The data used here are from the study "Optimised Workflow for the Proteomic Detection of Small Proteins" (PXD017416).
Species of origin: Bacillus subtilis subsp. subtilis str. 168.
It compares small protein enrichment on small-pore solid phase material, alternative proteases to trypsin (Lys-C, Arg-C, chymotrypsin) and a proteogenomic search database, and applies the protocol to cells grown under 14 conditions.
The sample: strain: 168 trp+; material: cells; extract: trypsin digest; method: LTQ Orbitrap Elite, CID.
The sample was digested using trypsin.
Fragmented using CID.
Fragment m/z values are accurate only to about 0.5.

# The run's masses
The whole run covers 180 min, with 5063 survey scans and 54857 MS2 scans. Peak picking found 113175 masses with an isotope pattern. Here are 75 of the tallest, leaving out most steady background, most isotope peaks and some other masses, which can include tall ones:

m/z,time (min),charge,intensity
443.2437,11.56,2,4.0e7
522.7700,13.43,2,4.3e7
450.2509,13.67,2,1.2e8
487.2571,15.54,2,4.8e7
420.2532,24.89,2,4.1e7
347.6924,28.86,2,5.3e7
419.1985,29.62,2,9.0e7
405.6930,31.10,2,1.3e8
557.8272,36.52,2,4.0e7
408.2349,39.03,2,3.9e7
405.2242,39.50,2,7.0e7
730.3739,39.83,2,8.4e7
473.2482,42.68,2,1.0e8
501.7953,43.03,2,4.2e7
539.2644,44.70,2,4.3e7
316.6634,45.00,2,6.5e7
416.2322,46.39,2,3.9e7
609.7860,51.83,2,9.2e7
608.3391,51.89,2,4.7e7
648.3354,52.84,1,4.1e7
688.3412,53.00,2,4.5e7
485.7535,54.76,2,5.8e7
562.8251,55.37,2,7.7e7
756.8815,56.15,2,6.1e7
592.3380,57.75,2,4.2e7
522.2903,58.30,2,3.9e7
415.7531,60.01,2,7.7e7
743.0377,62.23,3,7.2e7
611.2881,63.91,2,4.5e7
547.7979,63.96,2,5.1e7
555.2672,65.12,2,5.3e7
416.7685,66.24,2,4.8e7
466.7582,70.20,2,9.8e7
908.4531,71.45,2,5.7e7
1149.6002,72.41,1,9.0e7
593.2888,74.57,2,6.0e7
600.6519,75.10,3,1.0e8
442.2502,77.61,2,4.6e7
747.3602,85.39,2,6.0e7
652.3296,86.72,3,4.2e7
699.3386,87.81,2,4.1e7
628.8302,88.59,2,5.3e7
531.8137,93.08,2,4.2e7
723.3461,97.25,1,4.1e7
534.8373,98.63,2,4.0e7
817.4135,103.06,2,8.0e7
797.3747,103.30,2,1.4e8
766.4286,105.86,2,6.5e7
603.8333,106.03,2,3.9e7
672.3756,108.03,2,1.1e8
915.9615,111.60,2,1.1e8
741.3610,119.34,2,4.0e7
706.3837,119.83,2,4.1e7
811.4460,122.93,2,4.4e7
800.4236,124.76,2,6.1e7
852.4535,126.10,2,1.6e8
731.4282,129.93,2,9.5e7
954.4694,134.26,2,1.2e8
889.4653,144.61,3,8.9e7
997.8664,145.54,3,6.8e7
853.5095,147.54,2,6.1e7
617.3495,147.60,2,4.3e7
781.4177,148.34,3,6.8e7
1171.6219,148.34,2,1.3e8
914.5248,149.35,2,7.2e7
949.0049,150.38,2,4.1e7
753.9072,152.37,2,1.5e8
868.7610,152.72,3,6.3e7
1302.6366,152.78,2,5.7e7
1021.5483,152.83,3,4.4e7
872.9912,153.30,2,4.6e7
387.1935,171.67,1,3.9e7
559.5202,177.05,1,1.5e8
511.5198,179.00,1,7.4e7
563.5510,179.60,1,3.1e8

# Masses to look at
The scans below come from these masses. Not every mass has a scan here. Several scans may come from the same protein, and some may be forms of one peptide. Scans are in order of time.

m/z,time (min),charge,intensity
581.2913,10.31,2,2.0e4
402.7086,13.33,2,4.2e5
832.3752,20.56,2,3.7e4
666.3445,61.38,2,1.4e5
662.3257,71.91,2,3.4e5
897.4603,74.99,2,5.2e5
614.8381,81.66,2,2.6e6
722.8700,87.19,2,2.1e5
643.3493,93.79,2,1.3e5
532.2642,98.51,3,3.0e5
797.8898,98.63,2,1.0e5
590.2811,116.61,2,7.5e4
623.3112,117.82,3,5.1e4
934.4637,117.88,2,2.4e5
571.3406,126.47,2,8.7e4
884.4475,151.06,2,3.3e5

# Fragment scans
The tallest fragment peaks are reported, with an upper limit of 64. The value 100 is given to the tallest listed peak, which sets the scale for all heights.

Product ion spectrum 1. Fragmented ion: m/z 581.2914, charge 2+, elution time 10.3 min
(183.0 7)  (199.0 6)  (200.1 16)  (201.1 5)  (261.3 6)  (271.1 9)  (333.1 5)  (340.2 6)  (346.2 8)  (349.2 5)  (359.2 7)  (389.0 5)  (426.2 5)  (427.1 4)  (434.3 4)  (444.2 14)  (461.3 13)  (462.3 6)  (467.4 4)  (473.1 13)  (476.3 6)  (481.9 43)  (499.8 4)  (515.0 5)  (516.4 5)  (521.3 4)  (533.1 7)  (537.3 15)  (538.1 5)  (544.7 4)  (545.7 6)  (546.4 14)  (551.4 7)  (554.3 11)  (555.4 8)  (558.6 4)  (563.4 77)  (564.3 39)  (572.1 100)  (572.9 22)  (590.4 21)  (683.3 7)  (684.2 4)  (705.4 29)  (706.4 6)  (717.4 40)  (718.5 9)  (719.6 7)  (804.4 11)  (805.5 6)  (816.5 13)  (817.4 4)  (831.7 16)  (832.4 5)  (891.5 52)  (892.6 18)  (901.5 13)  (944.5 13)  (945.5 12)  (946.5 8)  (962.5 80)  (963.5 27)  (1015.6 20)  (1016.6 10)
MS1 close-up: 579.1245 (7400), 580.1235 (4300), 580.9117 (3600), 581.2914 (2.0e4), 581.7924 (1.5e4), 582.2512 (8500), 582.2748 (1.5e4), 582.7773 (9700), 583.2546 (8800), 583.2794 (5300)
Match: AQASVDEDKAK
Match probability: 0.99
Identified fragments: [(183.0, "b2-NH3"), (200.1, "b2"), (271.1, "b3"), (340.2, "b4-H2O"), (346.2, "y3"), (444.2, "y4-NH3"), (461.3, "y4"), (462.3, "y4 isotope"), (481.9, "y9++"), (554.3, "b6-H2O"), (572.1, "precursor-H2O++"), (590.4, "y5"), (683.3, "b7-H2O"), (684.2, "b7-H2O isotope"), (705.4, "y6"), (706.4, "y6 isotope"), (804.4, "y7"), (805.5, "y7 isotope"), (816.5, "b8"), (817.4, "b8 isotope"), (891.5, "y8"), (892.6, "y8 isotope"), (944.5, "b9"), (962.5, "y9"), (963.5, "y9 isotope"), (1015.6, "b10"), (1016.6, "b10 isotope")]

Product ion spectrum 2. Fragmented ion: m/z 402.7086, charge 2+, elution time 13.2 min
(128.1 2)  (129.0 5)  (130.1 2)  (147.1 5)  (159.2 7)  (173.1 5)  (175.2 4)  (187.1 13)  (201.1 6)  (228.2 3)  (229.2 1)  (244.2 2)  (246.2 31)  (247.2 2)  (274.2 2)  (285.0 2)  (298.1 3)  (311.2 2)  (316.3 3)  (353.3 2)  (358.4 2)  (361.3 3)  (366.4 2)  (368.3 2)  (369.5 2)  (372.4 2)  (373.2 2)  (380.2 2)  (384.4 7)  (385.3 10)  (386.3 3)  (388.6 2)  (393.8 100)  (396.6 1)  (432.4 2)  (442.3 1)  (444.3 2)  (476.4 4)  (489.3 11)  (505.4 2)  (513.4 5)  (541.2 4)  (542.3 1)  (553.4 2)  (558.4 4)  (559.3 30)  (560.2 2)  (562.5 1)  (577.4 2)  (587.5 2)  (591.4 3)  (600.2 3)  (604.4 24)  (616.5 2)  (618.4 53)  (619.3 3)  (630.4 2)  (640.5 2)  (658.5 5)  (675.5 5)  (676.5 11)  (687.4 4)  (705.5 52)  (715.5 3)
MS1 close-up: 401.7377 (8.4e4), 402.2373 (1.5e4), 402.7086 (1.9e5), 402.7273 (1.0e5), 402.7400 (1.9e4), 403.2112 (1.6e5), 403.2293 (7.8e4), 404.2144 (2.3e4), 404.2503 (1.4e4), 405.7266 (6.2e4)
Match: VSEQDVK
Match probability: 0.99
Identified fragments: [(129.0, "y1-H2O"), (147.1, "y1"), (159.2, "a2"), (187.1, "b2"), (228.2, "y2-H2O"), (246.2, "y2"), (298.1, "b3-H2O"), (316.3, "b3"), (353.3, "y6++"), (361.3, "y3"), (393.8, "precursor-H2O++"), (489.3, "y4"), (541.2, "b5-H2O"), (559.3, "b5"), (560.2, "b5 isotope"), (600.2, "y5-H2O"), (618.4, "y5"), (619.3, "y5 isotope"), (658.5, "b6"), (687.4, "y6-H2O"), (705.5, "y6")]

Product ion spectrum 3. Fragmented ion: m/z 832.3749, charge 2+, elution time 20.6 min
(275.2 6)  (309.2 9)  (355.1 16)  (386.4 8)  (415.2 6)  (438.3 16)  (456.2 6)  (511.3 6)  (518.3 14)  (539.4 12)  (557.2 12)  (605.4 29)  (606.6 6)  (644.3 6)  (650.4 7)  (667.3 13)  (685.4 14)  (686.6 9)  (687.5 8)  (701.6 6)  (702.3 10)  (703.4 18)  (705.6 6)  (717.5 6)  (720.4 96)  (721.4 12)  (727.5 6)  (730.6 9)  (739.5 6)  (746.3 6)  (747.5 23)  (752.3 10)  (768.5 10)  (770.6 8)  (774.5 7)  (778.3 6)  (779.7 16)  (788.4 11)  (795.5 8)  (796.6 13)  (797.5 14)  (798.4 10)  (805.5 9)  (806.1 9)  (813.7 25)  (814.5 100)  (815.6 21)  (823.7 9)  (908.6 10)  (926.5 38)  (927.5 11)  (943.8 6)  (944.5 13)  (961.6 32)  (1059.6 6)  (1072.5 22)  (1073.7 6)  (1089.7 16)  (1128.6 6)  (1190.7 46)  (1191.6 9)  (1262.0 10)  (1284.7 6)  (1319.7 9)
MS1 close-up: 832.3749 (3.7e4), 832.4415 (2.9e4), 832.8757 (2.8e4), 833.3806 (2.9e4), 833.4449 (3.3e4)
Match: EGGTETQQIDSDQQK
Match probability: 0.99
Identified fragments: [(275.2, "y2"), (386.4, "y3-NH3"), (456.2, "b5-H2O"), (518.3, "y4"), (605.4, "y5"), (606.6, "y5 isotope"), (685.4, "b7-H2O"), (703.4, "b7"), (720.4, "y6"), (721.4, "y6 isotope"), (730.6, "y13-H2O++"), (739.5, "y13++"), (814.5, "b8-NH3"), (815.6, "b8-NH3 isotope"), (823.7, "precursor-H2O++"), (926.5, "b9-H2O"), (944.5, "b9"), (961.6, "y8"), (1059.6, "b10"), (1089.7, "y9"), (1128.6, "b11-H2O"), (1190.7, "y10"), (1191.6, "y10 isotope"), (1319.7, "y11")]

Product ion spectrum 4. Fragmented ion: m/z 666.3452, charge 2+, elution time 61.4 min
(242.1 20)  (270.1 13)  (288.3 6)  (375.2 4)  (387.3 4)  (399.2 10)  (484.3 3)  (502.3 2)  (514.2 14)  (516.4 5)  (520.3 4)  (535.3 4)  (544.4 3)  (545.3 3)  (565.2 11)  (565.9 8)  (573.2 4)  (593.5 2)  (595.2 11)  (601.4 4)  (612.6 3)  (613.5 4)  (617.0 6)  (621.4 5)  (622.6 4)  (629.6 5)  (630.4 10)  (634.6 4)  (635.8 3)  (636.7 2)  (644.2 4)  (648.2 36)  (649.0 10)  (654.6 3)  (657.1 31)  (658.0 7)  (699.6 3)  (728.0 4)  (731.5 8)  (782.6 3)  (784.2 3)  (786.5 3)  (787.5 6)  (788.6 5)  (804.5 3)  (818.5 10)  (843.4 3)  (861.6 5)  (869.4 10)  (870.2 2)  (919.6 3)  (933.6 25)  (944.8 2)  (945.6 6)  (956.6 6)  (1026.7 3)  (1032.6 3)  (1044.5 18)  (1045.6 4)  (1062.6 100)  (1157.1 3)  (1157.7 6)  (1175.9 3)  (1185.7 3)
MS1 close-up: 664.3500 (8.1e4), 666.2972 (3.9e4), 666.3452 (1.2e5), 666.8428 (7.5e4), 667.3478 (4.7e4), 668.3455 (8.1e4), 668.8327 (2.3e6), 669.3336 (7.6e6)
Match: [Carbamidomethyl]-VIEDSTNEVIR
Match probability: 0.65
Identified fragments: [(242.1, "a2"), (270.1, "b2"), (288.3, "y2"), (387.3, "y3"), (399.2, "b3"), (514.2, "b4"), (516.4, "y4"), (601.4, "b5"), (630.4, "y5"), (657.1, "precursor-H2O++"), (731.5, "y6"), (818.5, "y7"), (933.6, "y8"), (945.6, "b8"), (1026.7, "b9-H2O"), (1044.5, "b9"), (1062.6, "y9")]

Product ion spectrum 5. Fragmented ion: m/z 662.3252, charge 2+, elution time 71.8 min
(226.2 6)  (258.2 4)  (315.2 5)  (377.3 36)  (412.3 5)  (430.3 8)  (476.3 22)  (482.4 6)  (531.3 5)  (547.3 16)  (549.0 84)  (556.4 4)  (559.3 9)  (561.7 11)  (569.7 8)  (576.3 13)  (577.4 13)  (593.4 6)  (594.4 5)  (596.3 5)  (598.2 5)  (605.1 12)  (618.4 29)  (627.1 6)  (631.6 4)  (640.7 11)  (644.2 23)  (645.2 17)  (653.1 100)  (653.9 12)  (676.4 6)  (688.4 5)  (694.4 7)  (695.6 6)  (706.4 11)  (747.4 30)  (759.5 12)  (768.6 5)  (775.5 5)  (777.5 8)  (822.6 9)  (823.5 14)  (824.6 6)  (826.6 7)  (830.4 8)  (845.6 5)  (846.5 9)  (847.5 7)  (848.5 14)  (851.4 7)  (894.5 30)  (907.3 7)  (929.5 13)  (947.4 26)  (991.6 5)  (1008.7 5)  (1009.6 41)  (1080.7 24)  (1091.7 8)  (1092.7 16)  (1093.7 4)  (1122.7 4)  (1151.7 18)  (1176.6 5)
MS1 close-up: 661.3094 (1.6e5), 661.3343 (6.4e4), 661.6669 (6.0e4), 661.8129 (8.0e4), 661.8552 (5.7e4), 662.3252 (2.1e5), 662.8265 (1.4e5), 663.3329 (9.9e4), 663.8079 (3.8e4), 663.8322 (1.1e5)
Match: ATAADFEAAVTEK
Match probability: 0.99
Identified fragments: [(226.2, "b3-H2O"), (258.2, "y2-H2O"), (315.2, "b4"), (377.3, "y3"), (412.3, "b5-H2O"), (430.3, "b5"), (476.3, "y4"), (547.3, "y5"), (559.3, "b6-H2O"), (576.3, "y11++"), (577.4, "b6"), (618.4, "y6"), (627.1, "y12++"), (653.1, "precursor-H2O++"), (688.4, "b7-H2O"), (706.4, "b7"), (747.4, "y7"), (759.5, "b8-H2O"), (777.5, "b8"), (830.4, "b9-H2O"), (848.5, "b9"), (894.5, "y8"), (929.5, "b10-H2O"), (947.4, "b10"), (991.6, "y9-H2O"), (1009.6, "y9"), (1080.7, "y10"), (1151.7, "y11")]

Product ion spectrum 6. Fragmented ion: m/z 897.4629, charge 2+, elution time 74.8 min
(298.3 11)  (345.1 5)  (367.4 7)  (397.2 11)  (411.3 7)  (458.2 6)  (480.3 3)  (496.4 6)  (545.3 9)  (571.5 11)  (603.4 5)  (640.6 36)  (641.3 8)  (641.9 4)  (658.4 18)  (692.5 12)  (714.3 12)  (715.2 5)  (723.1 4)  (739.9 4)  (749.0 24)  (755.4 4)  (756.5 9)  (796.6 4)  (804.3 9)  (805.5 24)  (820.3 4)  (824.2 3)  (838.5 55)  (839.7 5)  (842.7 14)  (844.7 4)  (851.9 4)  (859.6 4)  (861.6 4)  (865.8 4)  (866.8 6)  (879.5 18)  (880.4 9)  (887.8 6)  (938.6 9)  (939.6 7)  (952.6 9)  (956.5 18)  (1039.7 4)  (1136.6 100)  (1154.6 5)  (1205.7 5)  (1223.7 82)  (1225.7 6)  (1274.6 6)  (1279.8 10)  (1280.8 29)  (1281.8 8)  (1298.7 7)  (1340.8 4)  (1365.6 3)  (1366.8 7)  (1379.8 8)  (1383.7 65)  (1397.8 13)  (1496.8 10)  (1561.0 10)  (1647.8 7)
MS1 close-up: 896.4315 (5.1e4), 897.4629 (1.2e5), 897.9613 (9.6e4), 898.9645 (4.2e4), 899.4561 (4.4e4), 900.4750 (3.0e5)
Match: AILIC[Carbamidomethyl]SPSNPTGSVYSK
Match probability: 0.99
Identified fragments: [(298.3, "b3"), (397.2, "y3"), (411.3, "b4"), (496.4, "y4"), (571.5, "b5"), (603.4, "y12-H2O++"), (640.6, "y6 or b6-H2O"), (658.4, "b6"), (692.5, "y13++"), (739.9, "y14-H2O++"), (749.0, "y14++"), (755.4, "b7"), (796.6, "y15-H2O++"), (805.5, "y15++"), (838.5, "y8"), (842.7, "b8"), (938.6, "b9-H2O"), (952.6, "y9"), (956.5, "b9"), (1136.6, "y11"), (1154.6, "b11"), (1205.7, "y12-H2O"), (1223.7, "y12"), (1280.8, "b13-H2O"), (1281.8, "b13-H2O isotope"), (1298.7, "b13"), (1365.6, "y13-H2O"), (1366.8, "y13-NH3"), (1379.8, "b14-H2O"), (1383.7, "y13"), (1397.8, "b14"), (1496.8, "y14"), (1561.0, "b15"), (1647.8, "b16")]

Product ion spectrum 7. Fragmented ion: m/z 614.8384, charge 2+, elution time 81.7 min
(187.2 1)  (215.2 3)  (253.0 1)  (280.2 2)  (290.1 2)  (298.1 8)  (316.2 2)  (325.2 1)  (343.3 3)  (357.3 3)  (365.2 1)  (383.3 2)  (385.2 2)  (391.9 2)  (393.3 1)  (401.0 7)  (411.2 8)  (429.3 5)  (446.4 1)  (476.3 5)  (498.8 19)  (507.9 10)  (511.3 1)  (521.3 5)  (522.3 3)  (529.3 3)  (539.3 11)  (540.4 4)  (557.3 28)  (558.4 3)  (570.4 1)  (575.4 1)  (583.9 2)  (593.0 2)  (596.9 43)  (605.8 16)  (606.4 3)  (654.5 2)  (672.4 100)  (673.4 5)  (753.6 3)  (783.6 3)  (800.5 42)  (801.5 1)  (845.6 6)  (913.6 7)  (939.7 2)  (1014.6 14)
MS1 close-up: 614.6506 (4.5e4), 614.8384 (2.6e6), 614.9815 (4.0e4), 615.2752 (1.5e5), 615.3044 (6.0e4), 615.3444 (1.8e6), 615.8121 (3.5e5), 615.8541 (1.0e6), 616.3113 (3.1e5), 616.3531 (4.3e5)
Match: LTTLQPVWDR
Match probability: 0.99
Identified fragments: [(187.2, "a2"), (215.2, "b2"), (290.1, "y2"), (298.1, "b3-H2O"), (316.2, "b3"), (401.0, "y6++"), (411.2, "b4-H2O"), (429.3, "b4"), (476.3, "y3"), (498.8, "y8-H2O++"), (507.9, "y8++"), (529.3, "a5"), (539.3, "b5-H2O"), (557.3, "b5"), (575.4, "y4"), (605.8, "precursor-H2O++"), (654.5, "b6"), (672.4, "y5"), (673.4, "y5 isotope"), (753.6, "b7"), (783.6, "y6-NH3"), (800.5, "y6"), (801.5, "y6 isotope"), (913.6, "y7"), (1014.6, "y8")]

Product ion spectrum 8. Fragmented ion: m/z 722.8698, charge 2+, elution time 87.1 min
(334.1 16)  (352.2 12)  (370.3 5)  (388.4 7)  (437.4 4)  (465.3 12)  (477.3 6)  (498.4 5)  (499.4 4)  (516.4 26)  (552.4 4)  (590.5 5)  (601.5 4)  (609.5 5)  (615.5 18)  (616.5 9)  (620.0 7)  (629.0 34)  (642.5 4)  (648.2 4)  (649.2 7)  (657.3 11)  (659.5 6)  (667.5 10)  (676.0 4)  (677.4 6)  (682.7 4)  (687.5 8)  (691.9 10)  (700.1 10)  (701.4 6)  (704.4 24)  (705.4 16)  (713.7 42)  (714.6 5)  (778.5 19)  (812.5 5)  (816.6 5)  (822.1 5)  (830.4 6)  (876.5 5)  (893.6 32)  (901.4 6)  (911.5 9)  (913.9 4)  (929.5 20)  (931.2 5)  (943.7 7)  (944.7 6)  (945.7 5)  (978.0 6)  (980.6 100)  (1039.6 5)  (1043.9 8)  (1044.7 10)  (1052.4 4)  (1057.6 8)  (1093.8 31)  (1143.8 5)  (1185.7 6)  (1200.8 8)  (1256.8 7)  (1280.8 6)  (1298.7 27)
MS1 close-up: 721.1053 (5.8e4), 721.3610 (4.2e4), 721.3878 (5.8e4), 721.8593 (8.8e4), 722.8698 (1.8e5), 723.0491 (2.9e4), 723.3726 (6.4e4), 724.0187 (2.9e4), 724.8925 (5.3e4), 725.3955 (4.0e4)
Match: TSYLSDYVQQIK
Match probability: 0.99
Identified fragments: [(334.1, "b3-H2O"), (352.2, "b3"), (370.3, "y3-H2O"), (388.4, "y3"), (437.4, "a4"), (465.3, "b4"), (498.4, "y4-H2O"), (516.4, "y4"), (552.4, "b5"), (615.5, "y5"), (616.5, "y5 isotope"), (629.0, "y10++"), (667.5, "b6"), (713.7, "precursor-H2O++"), (778.5, "y6"), (812.5, "b7-H2O"), (830.4, "b7"), (876.5, "y7-NH3"), (893.6, "y7"), (911.5, "b8-H2O"), (929.5, "b8"), (980.6, "y8"), (1039.6, "b9-H2O"), (1057.6, "b9"), (1093.8, "y9"), (1185.7, "b10"), (1256.8, "y10"), (1280.8, "b11-H2O"), (1298.7, "b11")]

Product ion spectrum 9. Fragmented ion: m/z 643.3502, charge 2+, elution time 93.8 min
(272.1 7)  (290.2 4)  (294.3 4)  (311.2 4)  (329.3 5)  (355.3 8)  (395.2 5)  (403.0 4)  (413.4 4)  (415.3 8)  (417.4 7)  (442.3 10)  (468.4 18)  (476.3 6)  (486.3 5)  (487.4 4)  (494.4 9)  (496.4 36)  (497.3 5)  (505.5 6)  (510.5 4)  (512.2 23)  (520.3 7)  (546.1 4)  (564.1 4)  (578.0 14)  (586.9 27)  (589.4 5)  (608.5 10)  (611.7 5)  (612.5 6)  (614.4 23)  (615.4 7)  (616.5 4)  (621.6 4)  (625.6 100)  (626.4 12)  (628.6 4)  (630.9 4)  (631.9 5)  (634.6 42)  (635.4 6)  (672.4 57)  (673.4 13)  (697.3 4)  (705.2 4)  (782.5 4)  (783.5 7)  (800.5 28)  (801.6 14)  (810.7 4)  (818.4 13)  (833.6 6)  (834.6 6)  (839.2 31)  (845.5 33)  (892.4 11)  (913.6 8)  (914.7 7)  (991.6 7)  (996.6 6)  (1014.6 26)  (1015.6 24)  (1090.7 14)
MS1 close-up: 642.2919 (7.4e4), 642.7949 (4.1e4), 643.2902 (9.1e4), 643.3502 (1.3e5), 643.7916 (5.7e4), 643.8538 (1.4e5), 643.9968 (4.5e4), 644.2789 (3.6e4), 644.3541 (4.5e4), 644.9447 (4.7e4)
Against scan 7, this peptide measures about 57.02 Da heavier. Recurring here: scan 7's y2, y3, y5, y6, y7 and y8. Shifted by that mass: that scan's b4 to 486.3, b5 to 614.4, b7 to 810.7.
Match: [Carbamidomethyl]-LTTLQPVWDR
Match probability: 0.65
Identified fragments: [(290.2, "y2"), (355.3, "b3-H2O"), (468.4, "b4-H2O"), (476.3, "y3"), (486.3, "b4"), (614.4, "b5"), (615.4, "b5 isotope"), (634.6, "precursor-H2O++"), (672.4, "y5"), (673.4, "y5 isotope"), (783.5, "y6-NH3"), (800.5, "y6"), (801.6, "y6 isotope"), (810.7, "b7"), (913.6, "y7"), (1014.6, "y8")]

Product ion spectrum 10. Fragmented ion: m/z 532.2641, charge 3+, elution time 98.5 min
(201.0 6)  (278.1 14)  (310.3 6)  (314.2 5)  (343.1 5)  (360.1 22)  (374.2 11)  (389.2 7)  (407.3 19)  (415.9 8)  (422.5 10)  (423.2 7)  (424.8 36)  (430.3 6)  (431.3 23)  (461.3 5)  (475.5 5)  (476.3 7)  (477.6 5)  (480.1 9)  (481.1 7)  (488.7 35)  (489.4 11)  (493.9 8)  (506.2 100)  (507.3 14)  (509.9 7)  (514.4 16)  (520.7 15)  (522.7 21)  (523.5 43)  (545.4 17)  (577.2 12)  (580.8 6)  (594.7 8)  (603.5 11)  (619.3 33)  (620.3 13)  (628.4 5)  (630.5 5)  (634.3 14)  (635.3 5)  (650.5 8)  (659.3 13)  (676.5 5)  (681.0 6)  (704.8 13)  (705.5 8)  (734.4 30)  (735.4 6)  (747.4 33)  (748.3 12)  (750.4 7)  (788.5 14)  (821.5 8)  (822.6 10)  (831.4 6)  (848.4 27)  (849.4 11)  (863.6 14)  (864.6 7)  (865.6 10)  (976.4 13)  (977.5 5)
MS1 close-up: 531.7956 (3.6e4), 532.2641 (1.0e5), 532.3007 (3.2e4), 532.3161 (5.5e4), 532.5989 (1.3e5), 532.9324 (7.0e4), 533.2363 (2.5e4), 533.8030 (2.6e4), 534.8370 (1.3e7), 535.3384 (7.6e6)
Match: ADKDFGLNDIVEMK
Match probability: 0.99
Identified fragments: [(278.1, "y2"), (310.3, "y5++"), (374.2, "b7++"), (389.2, "y3-H2O"), (407.3, "y3"), (424.8, "y7++"), (430.3, "b4"), (431.3, "b8++"), (488.7, "b9++"), (506.2, "y4"), (507.3, "y4 isotope"), (509.9, "y9++"), (545.4, "b10++"), (577.2, "b5"), (619.3, "y5"), (620.3, "y5 isotope"), (634.3, "b6"), (635.3, "b6 isotope"), (650.5, "b12-H2O++"), (659.3, "b12++"), (704.8, "y12++"), (734.4, "y6"), (735.4, "y6 isotope"), (747.4, "b7"), (748.3, "b7 isotope"), (848.4, "y7"), (849.4, "y7 isotope"), (976.4, "b9"), (977.5, "b9 isotope")]

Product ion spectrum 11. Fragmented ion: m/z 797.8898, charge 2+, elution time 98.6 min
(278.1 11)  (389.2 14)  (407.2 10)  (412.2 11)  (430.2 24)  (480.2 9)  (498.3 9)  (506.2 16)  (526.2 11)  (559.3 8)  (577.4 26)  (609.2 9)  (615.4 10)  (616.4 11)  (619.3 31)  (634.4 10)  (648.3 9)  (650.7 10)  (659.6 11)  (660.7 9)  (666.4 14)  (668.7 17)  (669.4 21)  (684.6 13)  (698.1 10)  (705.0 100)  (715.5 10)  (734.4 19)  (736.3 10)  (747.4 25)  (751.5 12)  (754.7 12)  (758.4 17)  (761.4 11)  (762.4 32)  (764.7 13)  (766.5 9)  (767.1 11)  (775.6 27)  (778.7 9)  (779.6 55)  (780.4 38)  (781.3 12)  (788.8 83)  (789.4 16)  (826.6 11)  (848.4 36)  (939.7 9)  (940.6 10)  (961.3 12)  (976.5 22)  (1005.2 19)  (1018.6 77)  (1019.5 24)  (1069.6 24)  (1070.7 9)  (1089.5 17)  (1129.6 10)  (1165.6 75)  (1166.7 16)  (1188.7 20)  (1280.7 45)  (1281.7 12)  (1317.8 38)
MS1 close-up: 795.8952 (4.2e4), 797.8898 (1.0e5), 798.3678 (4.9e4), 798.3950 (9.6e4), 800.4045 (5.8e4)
The same neutral mass as scan 10, in a different charge state and at about the same time. The peaks in common include that scan's b9, y2, y3, y4, y5, y6, y7 and y12++.
Match: ADKDFGLNDIVEMK
Match probability: 0.99
Identified fragments: [(278.1, "y2"), (389.2, "y3-H2O"), (407.2, "y3"), (412.2, "b4-H2O"), (430.2, "b4"), (506.2, "y4"), (559.3, "b5-H2O"), (577.4, "b5"), (616.4, "b6-H2O"), (619.3, "y5"), (634.4, "b6"), (705.0, "y12++"), (734.4, "y6"), (747.4, "b7"), (762.4, "y13++"), (788.8, "precursor-H2O++"), (848.4, "y7"), (976.5, "b9"), (1018.6, "y9"), (1019.5, "y9 isotope"), (1089.5, "b10"), (1165.6, "y10"), (1166.7, "y10 isotope"), (1188.7, "b11"), (1280.7, "y11"), (1281.7, "y11 isotope"), (1317.8, "b12")]

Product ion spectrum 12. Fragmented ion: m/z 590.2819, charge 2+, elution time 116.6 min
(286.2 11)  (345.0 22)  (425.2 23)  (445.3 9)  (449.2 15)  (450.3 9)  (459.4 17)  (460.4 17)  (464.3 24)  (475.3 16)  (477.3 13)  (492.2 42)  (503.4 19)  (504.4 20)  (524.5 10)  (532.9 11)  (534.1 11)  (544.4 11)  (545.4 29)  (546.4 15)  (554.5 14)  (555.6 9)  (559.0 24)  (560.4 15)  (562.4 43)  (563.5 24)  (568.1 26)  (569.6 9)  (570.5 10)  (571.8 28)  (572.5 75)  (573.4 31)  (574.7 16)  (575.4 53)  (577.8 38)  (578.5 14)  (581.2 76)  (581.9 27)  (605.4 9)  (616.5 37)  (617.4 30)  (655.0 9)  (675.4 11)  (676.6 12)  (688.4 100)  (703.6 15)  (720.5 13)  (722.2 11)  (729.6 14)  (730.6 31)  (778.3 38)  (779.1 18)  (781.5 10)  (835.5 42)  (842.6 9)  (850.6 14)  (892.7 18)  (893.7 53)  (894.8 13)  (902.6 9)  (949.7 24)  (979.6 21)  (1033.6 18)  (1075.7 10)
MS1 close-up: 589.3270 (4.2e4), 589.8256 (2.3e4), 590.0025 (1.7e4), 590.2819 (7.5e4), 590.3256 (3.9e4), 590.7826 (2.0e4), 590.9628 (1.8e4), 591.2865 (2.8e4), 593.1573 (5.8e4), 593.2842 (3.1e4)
Match: DDNFLDELAK
Match probability: 0.99
Identified fragments: [(345.0, "b3 or y6++"), (460.4, "y4"), (464.3, "a4"), (475.3, "b4-NH3 or y8++"), (492.2, "b4"), (532.9, "y9++"), (575.4, "y5"), (581.2, "precursor-H2O++"), (605.4, "b5"), (688.4, "y6"), (720.5, "b6"), (835.5, "y7"), (949.7, "y8")]

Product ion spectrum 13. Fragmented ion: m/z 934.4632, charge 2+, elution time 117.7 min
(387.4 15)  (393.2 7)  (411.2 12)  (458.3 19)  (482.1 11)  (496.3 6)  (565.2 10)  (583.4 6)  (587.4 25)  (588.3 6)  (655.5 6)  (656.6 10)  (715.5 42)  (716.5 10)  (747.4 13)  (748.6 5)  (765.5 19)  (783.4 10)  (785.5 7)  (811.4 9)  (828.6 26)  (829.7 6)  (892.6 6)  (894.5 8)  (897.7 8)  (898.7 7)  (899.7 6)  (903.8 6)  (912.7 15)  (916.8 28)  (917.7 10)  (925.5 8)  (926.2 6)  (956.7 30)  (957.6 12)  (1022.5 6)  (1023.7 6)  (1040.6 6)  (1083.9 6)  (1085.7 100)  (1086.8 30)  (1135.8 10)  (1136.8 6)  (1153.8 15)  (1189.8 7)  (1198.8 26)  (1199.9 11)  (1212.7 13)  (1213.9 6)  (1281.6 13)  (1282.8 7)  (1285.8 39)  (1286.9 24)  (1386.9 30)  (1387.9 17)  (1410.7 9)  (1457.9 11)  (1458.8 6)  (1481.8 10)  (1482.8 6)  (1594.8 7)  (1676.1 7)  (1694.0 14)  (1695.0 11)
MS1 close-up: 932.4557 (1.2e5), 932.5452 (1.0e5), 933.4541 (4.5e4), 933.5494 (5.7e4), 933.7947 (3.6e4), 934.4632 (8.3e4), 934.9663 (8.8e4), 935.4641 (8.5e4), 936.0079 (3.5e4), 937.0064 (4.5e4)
Match: C[Carbamidomethyl]SYATSIEQLQEALVR
Match probability: 0.99
Identified fragments: [(387.4, "y3"), (393.2, "b3-H2O"), (411.2, "b3"), (458.3, "y4"), (565.2, "b5-H2O"), (583.4, "b5"), (587.4, "y5"), (588.3, "y5 isotope"), (715.5, "y6"), (716.5, "y6 isotope"), (765.5, "b7-H2O"), (783.4, "b7"), (811.4, "y14++"), (828.6, "y7"), (829.7, "y7 isotope"), (894.5, "b8-H2O"), (925.5, "precursor-H2O++"), (956.7, "y8"), (957.6, "y8 isotope"), (1022.5, "b9-H2O"), (1040.6, "b9"), (1085.7, "y9"), (1086.8, "y9 isotope"), (1153.8, "b10"), (1198.8, "y10"), (1199.9, "y10 isotope"), (1281.6, "b11"), (1282.8, "b11 isotope"), (1285.8, "y11"), (1286.9, "y11 isotope"), (1386.9, "y12"), (1387.9, "y12 isotope"), (1410.7, "b12"), (1457.9, "y13"), (1458.8, "y13 isotope"), (1481.8, "b13"), (1482.8, "b13 isotope"), (1594.8, "b14"), (1694.0, "b15"), (1695.0, "b15 isotope")]

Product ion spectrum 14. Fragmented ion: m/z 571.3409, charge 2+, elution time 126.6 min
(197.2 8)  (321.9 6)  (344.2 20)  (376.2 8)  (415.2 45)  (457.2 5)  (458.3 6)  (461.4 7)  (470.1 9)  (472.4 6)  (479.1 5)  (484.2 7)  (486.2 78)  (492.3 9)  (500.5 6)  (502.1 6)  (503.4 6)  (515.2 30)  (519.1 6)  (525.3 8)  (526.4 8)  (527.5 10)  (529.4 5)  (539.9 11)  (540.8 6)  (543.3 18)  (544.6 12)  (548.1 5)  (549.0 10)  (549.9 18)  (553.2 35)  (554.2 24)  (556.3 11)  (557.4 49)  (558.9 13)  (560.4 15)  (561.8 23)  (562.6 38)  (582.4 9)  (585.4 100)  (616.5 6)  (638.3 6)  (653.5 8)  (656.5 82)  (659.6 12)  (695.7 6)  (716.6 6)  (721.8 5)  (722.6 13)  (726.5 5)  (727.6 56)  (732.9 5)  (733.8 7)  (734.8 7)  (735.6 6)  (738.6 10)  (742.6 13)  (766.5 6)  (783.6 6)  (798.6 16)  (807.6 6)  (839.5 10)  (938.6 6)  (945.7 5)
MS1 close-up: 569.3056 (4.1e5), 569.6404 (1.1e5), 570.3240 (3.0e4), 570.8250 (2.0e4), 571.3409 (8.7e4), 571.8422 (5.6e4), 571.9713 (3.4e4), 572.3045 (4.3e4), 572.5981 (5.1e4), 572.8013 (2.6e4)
Match: [Delta:H(2)C(2)]-LGFAAAPSLLR
Match probability: 0.90
Identified fragments: [(197.2, "b2"), (344.2, "b3"), (415.2, "b4"), (458.3, "a5"), (486.2, "b5"), (529.4, "a6"), (557.4, "b6"), (562.6, "precursor-H2O++"), (585.4, "y5"), (656.5, "y6"), (727.6, "y7"), (798.6, "y8"), (945.7, "y9")]

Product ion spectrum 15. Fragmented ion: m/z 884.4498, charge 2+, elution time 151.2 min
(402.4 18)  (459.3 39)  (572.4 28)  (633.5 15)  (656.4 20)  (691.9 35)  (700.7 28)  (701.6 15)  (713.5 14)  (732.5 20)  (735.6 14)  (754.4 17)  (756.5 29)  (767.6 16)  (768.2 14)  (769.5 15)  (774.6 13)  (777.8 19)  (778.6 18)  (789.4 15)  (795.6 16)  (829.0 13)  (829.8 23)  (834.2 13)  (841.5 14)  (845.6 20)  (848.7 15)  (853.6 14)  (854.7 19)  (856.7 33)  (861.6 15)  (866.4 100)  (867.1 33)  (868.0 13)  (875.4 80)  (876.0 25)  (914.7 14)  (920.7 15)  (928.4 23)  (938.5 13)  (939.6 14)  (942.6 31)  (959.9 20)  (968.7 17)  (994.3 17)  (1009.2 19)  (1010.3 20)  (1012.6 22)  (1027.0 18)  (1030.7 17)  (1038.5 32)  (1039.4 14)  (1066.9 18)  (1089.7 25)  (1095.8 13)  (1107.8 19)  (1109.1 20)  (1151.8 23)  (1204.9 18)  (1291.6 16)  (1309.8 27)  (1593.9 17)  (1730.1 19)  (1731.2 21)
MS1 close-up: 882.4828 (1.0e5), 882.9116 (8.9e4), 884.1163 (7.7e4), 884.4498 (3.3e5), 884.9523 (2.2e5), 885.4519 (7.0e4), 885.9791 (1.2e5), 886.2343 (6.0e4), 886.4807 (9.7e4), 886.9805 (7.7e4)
Match: SFTLDDFLEQLGQVR
Match probability: 0.99
Identified fragments: [(402.4, "y3"), (459.3, "y4"), (572.4, "y5"), (767.6, "y13++"), (875.4, "precursor-H2O++"), (939.6, "b8"), (942.6, "y8"), (1089.7, "y9"), (1291.6, "b11-H2O"), (1309.8, "b11"), (1593.9, "b14")]

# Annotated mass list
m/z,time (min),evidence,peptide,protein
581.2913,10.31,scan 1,AQASVDEDKAK,ffh
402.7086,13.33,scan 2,VSEQDVK,ffh
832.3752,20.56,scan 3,EGGTETQQIDSDQQK,rph
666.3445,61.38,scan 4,[Carbamidomethyl]-VIEDSTNEVIR (uncertain),"yvyC, if the peptide is right"
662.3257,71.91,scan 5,ATAADFEAAVTEK,yugH
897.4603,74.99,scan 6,AILIC[Carbamidomethyl]SPSNPTGSVYSK,yugH
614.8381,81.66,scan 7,LTTLQPVWDR,yvyC
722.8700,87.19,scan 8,TSYLSDYVQQIK,yugH
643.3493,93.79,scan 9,[Carbamidomethyl]-LTTLQPVWDR (uncertain),"yvyC, if the peptide is right"
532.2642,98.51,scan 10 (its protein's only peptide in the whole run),ADKDFGLNDIVEMK,yyzM (rests on one peptide)
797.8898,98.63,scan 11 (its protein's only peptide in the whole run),ADKDFGLNDIVEMK,yyzM (rests on one peptide)
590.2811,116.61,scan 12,DDNFLDELAK,rph
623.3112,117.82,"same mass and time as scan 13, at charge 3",C[Carbamidomethyl]SYATSIEQLQEALVR,yugH
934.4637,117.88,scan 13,C[Carbamidomethyl]SYATSIEQLQEALVR,yugH
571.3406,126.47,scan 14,[Delta:H(2)C(2)]-LGFAAAPSLLR,yugH
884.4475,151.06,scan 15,SFTLDDFLEQLGQVR,ffh

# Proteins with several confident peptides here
- Scans 1, 2 and 15: 3 peptides of Signal recognition particle protein (ffh, P37105). These scans cover residues 23-29, 308-318 and 328-342 of its 446 residues.
- Scans 3 and 12: 2 peptides of Rifampicin phosphotransferase (rph, O34309). These scans cover residues 252-266 and 552-561 of its 866 residues.
- Scans 5, 6, 8, 13 and 14: 5 peptides of Putative aminotransferase YugH (yugH, Q795M6). These scans cover residues 2-13, 150-162, 165-181, 243-253 and 362-377 of its 386 residues.